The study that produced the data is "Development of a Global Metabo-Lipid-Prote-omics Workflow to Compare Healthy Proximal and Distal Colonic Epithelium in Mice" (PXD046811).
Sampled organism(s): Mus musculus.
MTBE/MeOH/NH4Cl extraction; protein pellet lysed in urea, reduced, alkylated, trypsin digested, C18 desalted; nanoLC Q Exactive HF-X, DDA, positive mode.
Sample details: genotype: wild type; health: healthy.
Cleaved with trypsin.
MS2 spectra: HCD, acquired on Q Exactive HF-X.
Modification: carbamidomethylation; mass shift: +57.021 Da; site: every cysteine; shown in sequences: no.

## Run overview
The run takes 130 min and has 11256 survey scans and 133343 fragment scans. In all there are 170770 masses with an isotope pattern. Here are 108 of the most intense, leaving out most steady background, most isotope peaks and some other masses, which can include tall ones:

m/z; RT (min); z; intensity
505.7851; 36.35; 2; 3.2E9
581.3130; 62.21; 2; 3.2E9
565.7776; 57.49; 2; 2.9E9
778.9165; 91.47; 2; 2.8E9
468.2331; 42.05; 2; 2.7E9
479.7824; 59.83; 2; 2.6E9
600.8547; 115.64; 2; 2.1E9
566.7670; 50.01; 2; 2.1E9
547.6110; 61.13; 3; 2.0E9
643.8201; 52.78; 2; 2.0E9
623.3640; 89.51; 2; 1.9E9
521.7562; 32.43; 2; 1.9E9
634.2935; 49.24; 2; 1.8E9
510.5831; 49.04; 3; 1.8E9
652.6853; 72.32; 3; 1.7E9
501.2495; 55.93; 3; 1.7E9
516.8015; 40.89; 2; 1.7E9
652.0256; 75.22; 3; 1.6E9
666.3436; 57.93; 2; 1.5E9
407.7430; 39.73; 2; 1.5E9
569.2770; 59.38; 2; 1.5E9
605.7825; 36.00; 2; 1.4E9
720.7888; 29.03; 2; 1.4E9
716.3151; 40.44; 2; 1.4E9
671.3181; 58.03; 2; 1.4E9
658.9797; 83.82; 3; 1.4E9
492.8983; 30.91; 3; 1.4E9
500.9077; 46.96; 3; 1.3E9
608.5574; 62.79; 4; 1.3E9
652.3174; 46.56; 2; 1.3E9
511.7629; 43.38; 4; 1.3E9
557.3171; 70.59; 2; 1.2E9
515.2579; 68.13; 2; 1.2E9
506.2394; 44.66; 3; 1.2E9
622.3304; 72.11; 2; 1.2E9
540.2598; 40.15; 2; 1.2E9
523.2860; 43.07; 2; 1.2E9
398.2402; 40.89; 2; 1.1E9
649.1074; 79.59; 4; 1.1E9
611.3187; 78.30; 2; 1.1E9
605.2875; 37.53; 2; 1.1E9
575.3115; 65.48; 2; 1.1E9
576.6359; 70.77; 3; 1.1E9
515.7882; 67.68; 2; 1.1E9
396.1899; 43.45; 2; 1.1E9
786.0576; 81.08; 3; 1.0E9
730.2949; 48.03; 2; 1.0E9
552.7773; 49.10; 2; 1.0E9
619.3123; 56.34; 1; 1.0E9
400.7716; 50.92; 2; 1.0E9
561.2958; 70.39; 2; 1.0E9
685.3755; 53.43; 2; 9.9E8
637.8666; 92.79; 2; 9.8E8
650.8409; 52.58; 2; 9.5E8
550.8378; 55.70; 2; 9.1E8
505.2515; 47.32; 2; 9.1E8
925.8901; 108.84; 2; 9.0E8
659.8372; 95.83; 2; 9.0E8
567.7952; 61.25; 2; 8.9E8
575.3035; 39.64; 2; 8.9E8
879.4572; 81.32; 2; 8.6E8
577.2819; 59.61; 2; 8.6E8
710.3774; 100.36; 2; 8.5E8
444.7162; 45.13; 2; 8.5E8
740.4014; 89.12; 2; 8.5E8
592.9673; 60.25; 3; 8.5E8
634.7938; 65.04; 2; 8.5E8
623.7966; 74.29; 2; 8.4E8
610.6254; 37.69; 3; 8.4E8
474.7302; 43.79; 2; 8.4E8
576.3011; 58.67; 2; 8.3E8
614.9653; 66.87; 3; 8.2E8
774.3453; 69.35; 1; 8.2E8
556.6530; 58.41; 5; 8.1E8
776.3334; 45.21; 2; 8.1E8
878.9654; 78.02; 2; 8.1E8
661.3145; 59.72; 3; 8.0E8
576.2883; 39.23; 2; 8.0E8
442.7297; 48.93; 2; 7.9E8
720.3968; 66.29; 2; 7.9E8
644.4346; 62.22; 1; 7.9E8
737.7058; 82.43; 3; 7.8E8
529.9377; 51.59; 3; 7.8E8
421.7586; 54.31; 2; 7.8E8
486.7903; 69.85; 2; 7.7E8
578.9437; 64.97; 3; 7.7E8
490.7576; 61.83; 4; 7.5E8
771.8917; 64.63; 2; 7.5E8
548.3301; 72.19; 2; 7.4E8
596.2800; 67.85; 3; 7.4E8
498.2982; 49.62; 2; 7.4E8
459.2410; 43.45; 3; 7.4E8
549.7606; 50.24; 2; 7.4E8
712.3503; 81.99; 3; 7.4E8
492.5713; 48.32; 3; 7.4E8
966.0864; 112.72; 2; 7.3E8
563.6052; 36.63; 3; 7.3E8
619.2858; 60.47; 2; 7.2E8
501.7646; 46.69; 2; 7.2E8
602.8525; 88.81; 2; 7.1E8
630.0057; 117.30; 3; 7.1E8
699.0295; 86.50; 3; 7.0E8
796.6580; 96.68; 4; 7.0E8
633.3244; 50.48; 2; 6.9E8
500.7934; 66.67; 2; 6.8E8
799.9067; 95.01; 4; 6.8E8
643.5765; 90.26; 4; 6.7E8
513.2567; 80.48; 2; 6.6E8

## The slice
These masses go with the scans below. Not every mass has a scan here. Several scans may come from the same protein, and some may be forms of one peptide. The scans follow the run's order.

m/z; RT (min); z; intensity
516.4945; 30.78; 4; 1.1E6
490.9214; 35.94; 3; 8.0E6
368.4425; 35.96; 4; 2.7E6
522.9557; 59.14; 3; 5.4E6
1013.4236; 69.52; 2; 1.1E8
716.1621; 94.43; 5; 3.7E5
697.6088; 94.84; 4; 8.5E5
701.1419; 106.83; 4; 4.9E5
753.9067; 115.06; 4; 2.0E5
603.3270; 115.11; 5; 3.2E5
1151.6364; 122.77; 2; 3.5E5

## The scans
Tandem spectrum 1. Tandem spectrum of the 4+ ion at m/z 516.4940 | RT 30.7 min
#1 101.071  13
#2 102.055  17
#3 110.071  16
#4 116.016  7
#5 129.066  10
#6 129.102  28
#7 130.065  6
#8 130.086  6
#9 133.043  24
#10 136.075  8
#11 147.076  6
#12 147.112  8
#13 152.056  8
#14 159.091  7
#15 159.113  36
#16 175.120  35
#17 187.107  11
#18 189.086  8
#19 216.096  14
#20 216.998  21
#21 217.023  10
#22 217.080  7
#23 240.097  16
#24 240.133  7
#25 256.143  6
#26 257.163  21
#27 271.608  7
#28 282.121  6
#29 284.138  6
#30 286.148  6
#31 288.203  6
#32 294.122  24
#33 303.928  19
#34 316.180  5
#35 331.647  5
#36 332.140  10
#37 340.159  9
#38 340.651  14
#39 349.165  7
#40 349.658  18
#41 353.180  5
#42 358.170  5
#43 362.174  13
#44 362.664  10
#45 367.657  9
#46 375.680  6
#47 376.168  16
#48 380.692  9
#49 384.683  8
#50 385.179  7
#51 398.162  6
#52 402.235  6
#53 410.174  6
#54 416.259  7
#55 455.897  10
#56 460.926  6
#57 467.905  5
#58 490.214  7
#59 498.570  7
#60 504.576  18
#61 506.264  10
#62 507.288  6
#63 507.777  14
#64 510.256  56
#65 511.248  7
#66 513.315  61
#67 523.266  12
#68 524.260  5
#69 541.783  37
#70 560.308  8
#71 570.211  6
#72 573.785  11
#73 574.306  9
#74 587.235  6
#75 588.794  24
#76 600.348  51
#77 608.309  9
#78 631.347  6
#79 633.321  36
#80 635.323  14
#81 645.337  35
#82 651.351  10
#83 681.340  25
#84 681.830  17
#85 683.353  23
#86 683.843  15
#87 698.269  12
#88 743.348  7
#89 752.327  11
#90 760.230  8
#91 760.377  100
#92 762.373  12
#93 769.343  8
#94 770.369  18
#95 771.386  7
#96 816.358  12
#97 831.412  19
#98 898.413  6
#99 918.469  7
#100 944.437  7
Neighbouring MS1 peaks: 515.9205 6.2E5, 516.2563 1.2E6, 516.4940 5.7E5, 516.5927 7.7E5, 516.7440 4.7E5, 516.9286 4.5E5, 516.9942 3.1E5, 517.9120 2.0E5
Peptide call: SGHQCQPWALQHPHSHR
Estimated confidence: confident, 99%
Protein: Tyrosine-protein kinase transmembrane receptor ROR2 (Ror2, Q9Z138)
Peak identities:
  541.783 y9++
  633.321 y5
  175.120 y1
  133.043 imm. C(cam)
  683.353 y11++
  770.369 y6
  110.071 imm. H
  101.071 imm. Q
  698.269 b6
  506.264 y8++
  455.897 y11+++
  159.091 imm. W
  570.211 b5
  398.162 b7++
  410.174 b4
  282.121 b3

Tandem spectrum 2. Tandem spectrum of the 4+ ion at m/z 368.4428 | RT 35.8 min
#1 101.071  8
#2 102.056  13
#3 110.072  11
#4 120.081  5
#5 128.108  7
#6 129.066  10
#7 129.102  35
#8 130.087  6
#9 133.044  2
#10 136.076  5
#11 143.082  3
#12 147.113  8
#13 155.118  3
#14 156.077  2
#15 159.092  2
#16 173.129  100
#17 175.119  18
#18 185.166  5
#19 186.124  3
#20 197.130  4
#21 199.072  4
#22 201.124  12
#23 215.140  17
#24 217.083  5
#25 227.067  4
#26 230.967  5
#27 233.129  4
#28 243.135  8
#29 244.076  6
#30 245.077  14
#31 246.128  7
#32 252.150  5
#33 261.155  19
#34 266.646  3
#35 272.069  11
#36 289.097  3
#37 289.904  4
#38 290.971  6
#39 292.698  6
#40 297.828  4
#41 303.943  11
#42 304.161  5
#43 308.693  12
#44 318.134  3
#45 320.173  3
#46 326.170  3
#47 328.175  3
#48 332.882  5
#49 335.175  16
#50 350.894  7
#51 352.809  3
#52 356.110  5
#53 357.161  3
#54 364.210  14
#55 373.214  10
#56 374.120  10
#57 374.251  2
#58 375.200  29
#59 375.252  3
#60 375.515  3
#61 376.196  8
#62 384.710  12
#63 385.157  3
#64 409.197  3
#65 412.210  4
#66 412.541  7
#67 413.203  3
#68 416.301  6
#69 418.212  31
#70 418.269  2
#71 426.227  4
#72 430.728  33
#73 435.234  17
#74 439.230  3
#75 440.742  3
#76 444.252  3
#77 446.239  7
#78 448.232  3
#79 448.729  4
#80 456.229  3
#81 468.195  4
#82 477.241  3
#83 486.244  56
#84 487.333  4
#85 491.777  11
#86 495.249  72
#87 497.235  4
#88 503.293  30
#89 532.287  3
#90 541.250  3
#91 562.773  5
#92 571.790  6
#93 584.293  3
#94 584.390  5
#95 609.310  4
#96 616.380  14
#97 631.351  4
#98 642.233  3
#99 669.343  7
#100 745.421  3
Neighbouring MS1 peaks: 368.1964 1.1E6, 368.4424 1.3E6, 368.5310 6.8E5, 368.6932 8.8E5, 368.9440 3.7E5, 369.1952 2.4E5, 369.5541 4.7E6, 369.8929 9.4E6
Peptide call: SIQCLTVHRN[Deamidated]GGK
Estimated confidence: probable, 90%
Protein: WD repeat-containing protein 1 (Wdr1, O88342)
Peak identities:
  173.129 a2
  129.102 y1-H2O
  261.155 y3
  435.234 y8++
  335.175 y6++
  384.710 y7++
  201.124 b2
  491.777 y9++
  110.072 imm. H
  147.113 y1
  101.071 imm. Q
  376.196 y7-NH3++
  669.343 y6
  130.087 y1-NH3
  571.790 y10++
  426.227 y8-H2O++
  409.197 internal HRN[Deamidated]
  186.124 y2-H2O
  532.287 y5
  266.646 y5++
  584.293 b5-H2O
  133.044 imm. C(cam)

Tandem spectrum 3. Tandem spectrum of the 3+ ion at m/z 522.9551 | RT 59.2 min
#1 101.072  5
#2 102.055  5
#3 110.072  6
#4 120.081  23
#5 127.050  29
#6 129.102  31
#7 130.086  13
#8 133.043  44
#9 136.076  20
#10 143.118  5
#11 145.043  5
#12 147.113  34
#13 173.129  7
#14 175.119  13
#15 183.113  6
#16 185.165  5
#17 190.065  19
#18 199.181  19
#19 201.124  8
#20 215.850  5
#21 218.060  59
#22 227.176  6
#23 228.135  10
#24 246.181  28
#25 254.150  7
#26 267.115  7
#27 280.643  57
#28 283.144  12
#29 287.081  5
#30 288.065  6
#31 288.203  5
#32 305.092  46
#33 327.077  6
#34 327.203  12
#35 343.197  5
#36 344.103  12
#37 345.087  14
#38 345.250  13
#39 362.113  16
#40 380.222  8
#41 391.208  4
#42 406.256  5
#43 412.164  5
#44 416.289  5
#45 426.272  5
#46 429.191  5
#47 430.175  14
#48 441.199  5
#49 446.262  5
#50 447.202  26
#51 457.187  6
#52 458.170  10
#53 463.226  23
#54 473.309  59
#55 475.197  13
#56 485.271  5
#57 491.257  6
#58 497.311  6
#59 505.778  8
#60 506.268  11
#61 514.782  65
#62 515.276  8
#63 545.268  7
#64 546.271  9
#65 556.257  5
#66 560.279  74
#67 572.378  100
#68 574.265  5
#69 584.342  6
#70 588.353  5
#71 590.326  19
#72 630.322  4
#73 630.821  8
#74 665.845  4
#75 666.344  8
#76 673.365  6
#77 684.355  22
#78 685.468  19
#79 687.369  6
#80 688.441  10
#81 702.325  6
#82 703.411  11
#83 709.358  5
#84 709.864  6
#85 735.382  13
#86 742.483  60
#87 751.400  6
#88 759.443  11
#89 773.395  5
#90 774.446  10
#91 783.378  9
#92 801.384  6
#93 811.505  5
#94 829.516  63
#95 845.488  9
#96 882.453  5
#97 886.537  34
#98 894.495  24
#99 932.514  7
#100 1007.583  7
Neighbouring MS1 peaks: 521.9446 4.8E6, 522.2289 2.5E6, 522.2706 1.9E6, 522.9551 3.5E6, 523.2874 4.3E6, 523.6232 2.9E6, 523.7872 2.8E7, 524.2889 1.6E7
Peptide call: KLEPSEPLLPGGSSR
Estimated confidence: probable, 90%
Protein: Rho guanine nucleotide exchange factor 16 (Arhgef16, Q3U5C8)
Peak identities:
  560.279 y6
  280.643 y6++
  894.495 b8
  463.226 y5
  684.355 b6
  175.119 y1
  666.344 b6-H2O
  1007.583 b9
  673.365 y7
  102.055 imm. E
  391.208 b7++
Probably mixed in: CGSGIVGAVVK, 2+, precursor 523.79. Ions: y1 147.113, b2 218.060, y2 246.181, b3 305.092, y3 345.250, b4 362.113, y4 416.289, y5 473.309, b5 475.197, y6 572.378, b6 574.265, b8 702.325, y8 742.483, y9 829.516, y10 886.537

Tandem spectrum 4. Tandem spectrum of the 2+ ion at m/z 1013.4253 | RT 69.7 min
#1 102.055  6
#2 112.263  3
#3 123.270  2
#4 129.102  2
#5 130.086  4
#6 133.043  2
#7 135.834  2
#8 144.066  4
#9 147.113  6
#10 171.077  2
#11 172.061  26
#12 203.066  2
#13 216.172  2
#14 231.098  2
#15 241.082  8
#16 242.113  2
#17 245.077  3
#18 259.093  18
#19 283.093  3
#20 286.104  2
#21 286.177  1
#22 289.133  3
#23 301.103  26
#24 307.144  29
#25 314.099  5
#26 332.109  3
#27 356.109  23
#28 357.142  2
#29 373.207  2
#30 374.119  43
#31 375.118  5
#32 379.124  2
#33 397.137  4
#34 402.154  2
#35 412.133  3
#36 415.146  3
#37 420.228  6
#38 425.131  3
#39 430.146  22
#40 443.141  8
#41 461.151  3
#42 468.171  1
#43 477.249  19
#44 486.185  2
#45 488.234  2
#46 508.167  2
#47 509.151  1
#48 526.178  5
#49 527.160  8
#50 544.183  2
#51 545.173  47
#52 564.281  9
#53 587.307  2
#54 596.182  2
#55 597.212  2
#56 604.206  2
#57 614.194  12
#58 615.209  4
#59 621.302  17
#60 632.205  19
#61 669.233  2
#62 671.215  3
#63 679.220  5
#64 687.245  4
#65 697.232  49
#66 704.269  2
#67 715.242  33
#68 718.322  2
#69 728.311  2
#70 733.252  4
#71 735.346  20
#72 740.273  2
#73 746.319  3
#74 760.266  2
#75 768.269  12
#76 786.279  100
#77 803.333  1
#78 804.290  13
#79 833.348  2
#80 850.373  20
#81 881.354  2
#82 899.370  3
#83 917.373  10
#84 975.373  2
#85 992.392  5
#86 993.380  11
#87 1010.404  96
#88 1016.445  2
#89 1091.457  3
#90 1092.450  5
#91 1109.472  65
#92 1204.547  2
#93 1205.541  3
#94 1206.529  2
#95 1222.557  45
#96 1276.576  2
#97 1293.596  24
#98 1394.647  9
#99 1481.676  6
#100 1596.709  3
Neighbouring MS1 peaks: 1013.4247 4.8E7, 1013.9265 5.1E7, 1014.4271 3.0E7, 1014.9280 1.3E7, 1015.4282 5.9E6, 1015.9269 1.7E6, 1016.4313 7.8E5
Peptide call: not identified

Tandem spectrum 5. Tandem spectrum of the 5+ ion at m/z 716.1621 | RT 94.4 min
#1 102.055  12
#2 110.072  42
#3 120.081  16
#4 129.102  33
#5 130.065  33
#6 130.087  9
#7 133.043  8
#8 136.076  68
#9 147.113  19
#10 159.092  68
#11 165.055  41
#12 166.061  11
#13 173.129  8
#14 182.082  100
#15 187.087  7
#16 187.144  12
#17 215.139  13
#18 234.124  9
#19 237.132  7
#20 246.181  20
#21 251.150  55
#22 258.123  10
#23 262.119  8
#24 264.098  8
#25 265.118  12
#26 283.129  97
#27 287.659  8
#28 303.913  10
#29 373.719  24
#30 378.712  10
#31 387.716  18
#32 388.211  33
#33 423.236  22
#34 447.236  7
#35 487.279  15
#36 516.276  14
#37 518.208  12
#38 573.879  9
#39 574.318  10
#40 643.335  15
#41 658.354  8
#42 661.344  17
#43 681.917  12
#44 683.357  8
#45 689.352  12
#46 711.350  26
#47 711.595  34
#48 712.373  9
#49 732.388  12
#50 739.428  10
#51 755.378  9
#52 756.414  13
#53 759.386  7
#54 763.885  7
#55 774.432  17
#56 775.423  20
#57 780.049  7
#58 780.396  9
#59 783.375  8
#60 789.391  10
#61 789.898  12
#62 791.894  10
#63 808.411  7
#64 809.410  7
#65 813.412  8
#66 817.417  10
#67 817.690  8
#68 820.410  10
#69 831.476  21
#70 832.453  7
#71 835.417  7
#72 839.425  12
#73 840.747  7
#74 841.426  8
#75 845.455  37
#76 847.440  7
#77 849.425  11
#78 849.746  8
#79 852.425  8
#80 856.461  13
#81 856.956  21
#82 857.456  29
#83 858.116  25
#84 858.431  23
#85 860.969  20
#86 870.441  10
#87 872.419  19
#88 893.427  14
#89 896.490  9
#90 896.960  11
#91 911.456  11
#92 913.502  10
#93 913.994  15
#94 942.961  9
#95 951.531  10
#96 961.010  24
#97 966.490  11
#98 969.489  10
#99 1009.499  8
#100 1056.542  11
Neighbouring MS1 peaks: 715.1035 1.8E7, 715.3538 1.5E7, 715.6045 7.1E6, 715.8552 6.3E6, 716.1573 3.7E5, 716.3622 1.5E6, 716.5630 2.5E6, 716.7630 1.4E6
Peptide call: LHHVSSLAWLDEHTLVTTSHDASVKEWTITY
Estimated confidence: probable, 90%
Protein: WD repeat-containing protein 1 (Wdr1, O88342)
Peak identities:
  182.082 y1
  283.129 y2
  136.076 imm. Y
  159.092 imm. W
  251.150 b2
  110.072 imm. H
  845.455 b8
  388.211 b3
  423.236 b8++
  387.716 b7++
  661.344 b6
  774.432 b7
  487.279 b4
  643.335 b6-H2O
  516.276 b9++
  756.414 b7-H2O
  215.139 internal TL
  102.055 imm. E
  187.144 internal TL-CO
  265.118 y2-H2O
  849.425 y22+++
  911.456 y23+++
  378.712 b7-H2O++
  258.123 internal AW
  574.318 b5
  870.441 b15++
  287.659 b5++

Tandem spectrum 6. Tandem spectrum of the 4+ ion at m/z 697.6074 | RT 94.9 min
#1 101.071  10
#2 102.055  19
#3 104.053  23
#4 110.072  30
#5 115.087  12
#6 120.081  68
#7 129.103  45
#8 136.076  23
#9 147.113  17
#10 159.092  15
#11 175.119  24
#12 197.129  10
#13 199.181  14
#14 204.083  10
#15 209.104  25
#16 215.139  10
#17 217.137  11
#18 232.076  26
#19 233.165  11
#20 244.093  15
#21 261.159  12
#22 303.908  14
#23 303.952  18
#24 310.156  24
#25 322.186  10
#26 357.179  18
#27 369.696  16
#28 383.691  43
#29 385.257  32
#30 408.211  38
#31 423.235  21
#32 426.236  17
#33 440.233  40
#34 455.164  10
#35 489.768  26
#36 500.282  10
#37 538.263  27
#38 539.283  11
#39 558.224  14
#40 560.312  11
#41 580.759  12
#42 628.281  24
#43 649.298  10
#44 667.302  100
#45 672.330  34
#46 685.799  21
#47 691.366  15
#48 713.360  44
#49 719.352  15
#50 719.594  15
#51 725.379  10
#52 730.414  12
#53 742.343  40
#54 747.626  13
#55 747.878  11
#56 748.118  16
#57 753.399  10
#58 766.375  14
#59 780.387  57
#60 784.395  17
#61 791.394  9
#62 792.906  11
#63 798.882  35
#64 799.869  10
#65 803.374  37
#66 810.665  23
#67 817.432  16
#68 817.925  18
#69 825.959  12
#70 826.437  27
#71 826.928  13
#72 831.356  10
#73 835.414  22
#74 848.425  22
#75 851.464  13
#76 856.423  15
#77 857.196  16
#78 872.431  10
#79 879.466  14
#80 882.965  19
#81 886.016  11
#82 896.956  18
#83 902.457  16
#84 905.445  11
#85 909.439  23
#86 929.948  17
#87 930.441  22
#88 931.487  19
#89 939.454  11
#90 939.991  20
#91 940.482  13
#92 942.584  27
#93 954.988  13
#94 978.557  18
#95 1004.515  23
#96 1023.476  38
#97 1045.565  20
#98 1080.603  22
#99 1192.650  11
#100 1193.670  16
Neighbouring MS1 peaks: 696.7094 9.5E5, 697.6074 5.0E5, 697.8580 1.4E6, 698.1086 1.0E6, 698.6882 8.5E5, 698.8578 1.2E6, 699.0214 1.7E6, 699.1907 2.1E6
Peptide call: NRHPNFLVVEKDTTINEIEDTFR
Estimated confidence: confident, 99%
Protein: V-type proton ATPase subunit F (Atp6v1f, Q9D1K2)
Peak identities:
  667.302 y5
  120.081 imm. F
  780.387 y6
  383.691 b6++
  440.233 b7++
  408.211 b3
  1023.476 y8
  110.072 imm. H
  538.263 y4
  826.437 b14++
  489.768 b8++
  310.156 b5++
  175.119 y1
  909.439 y7
  1004.515 b17++
  423.235 y3
  939.991 b16++
  882.965 b15++
  102.055 imm. E
  931.487 b16-NH3++
  357.179 internal INE
  817.925 b14-NH3++
  817.432 b14-H2O++
  766.375 b6
  879.466 b7
  954.988 y16++
  851.464 a7
  905.445 y15++
  322.186 y2
  649.298 y5-H2O
  725.379 b12++
  791.394 y13++

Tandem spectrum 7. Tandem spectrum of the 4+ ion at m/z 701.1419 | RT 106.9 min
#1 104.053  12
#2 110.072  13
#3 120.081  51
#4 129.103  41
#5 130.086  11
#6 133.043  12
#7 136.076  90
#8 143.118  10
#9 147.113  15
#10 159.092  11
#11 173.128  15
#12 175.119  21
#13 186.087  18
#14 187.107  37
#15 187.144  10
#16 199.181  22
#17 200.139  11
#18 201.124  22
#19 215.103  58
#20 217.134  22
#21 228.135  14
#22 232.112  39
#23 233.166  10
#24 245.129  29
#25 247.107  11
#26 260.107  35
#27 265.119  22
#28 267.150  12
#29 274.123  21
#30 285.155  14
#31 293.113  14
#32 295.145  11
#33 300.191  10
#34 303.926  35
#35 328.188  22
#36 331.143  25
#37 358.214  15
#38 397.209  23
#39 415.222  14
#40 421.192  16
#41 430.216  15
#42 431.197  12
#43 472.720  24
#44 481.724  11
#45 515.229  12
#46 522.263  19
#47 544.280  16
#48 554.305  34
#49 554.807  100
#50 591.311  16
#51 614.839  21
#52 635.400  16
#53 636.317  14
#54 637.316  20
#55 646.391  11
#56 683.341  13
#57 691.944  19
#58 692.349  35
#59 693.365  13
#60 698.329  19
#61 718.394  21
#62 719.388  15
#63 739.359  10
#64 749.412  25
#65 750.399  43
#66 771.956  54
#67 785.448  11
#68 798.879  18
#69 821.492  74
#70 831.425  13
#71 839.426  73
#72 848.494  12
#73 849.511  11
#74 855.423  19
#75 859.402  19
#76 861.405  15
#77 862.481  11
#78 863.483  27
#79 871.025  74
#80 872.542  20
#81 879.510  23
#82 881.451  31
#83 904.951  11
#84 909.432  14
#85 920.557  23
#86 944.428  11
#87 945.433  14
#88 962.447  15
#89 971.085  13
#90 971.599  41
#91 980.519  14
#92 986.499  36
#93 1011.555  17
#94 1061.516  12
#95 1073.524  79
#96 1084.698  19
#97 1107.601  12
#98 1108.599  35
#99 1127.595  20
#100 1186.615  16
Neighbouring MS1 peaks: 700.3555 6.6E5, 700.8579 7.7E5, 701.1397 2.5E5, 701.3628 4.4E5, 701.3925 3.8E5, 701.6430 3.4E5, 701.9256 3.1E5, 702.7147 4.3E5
Peptide call: CVAVGPGGYTVVVCIGQIVLLKDQKK
Estimated confidence: confident, 99%
Protein: WD repeat-containing protein 1 (Wdr1, O88342)
Peak identities:
  136.076 imm. Y
  871.025 y15++
  821.492 y14++
  771.956 y13++
  129.103 y1-H2O
  232.112 a2
  260.107 b2
  331.143 b3
  920.557 y16++
  1084.698 y9
  698.329 b8
  691.944 y12++
  635.400 y11++
  861.405 b9
  147.113 y1
  430.216 b4
  962.447 b10
  228.135 internal AVG
  971.085 y17++
  133.043 a1
  1061.516 b11
  646.391 y5
  130.086 y1-NH3
  944.428 b10-H2O
  300.191 internal TVV

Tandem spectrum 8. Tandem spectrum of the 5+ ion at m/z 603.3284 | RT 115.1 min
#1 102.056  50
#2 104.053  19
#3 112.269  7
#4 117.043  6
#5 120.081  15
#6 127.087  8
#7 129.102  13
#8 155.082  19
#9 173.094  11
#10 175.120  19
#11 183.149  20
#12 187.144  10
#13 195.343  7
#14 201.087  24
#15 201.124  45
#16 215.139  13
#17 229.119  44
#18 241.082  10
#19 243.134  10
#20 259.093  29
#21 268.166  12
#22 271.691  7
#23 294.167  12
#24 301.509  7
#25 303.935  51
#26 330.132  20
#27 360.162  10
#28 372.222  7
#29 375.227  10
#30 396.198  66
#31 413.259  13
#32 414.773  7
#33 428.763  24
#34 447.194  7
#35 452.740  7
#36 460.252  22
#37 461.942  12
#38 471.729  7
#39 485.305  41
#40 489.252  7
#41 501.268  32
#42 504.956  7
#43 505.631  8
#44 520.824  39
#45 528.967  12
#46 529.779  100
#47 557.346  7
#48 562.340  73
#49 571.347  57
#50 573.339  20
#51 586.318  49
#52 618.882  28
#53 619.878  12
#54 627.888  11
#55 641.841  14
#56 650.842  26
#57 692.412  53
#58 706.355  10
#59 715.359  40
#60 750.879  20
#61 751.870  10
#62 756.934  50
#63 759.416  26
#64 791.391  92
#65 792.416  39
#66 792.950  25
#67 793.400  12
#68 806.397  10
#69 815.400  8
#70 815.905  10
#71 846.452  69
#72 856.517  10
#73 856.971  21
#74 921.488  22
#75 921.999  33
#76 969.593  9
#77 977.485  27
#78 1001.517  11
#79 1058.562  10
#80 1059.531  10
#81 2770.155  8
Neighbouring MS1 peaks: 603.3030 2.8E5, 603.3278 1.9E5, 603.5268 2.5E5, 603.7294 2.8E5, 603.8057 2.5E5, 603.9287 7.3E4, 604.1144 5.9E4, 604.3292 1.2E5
Peptide call: HRPPLAALLATLEEAEELGPLPASHSHR
Estimated confidence: confident, 99%
Protein: Vimentin-type intermediate filament-associated coiled-coil protein (Vmac, Q8BP01)
Peak identities:
  529.779 y10++
  791.391 y7
  562.340 b11-H2O++
  396.198 y7++
  571.347 b11++
  692.412 b13++
  102.056 imm. E
  756.934 b14++
  586.318 y11++
  201.124 b5+++
  485.305 b9++
  715.359 y13++
  520.824 b10++
  501.268 y9++
  259.093 internal EE
  618.882 b12-H2O++
  650.842 y12++
  428.763 b8++
  201.087 internal EA
  921.488 b17++
  856.971 b16++
  330.132 internal EEA
  750.879 y14++
  155.082 internal GP
  175.120 y1
  641.841 y12-H2O++
  215.139 internal TL
  268.166 internal LGP
  461.942 b13+++
  294.167 b2
  1001.517 y9
  173.094 internal AT
  627.888 b12++
  241.082 internal EE-H2O
  806.397 y15-H2O++
  706.355 y13-H2O++
  815.905 y15++ iso1
  856.517 b8
  187.144 internal TL-CO
  243.134 internal LE
  1058.562 y10
  969.593 b9
  815.400 y15++
  127.087 internal GP-CO
  372.222 b7++
  504.956 b14+++
  452.740 y8++

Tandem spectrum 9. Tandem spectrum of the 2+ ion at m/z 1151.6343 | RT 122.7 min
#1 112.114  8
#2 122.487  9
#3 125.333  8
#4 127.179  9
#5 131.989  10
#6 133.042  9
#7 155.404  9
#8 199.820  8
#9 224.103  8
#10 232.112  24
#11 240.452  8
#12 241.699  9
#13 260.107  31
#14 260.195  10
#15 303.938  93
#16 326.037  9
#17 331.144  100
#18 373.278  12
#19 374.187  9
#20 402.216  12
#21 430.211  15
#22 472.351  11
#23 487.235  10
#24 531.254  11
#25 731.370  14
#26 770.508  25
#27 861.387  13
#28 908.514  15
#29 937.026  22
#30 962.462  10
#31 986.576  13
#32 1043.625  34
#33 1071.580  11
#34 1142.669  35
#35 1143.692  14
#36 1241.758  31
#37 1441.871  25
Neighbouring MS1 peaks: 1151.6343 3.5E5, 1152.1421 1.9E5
Compared with scan 7, the neutral mass is about 499.28 Da lighter. The peaks in common include that scan's b2, b3, b4 and b9.
Peptide call: CVAVGPGGYTVVVCIGQIVLLK
Estimated confidence: confident, 99%
Protein: WD repeat-containing protein 1 (Wdr1, O88342)
Peak identities:
  331.144 b3
  1142.669 y10
  1043.625 y9
  1241.758 y11
  260.107 b2
  770.508 y7
  1441.871 y13
  232.112 a2
  937.026 y18++
  430.211 b4
  908.514 y17++
  861.387 b9
  986.576 y19++
  402.216 a4
  373.278 y3
  472.351 y4
  260.195 y2
  487.235 b5
  133.042 a1

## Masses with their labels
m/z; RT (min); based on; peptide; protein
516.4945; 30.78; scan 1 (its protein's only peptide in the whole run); SGHQCQPWALQHPHSHR; Ror2 (rests on one peptide)
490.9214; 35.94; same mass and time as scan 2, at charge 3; SIQCLTVHRN[Deamidated]GGK; Wdr1
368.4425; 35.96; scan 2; SIQCLTVHRN[Deamidated]GGK; Wdr1
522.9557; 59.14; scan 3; KLEPSEPLLPGGSSR; Arhgef16
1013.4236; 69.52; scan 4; no label; -
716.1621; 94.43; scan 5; LHHVSSLAWLDEHTLVTTSHDASVKEWTITY; Wdr1
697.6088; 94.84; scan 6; NRHPNFLVVEKDTTINEIEDTFR; Atp6v1f
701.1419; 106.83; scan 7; CVAVGPGGYTVVVCIGQIVLLKDQKK; Wdr1
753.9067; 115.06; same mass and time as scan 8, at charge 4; HRPPLAALLATLEEAEELGPLPASHSHR; Vmac
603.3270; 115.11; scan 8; HRPPLAALLATLEEAEELGPLPASHSHR; Vmac
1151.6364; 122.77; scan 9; CVAVGPGGYTVVVCIGQIVLLK; Wdr1

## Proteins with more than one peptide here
- Scans 2, 5, 7 and 9: 4 peptides of WD repeat-containing protein 1 (Wdr1, O88342). These scans cover residues 322-334, 412-437 and 576-606 of its 606 residues.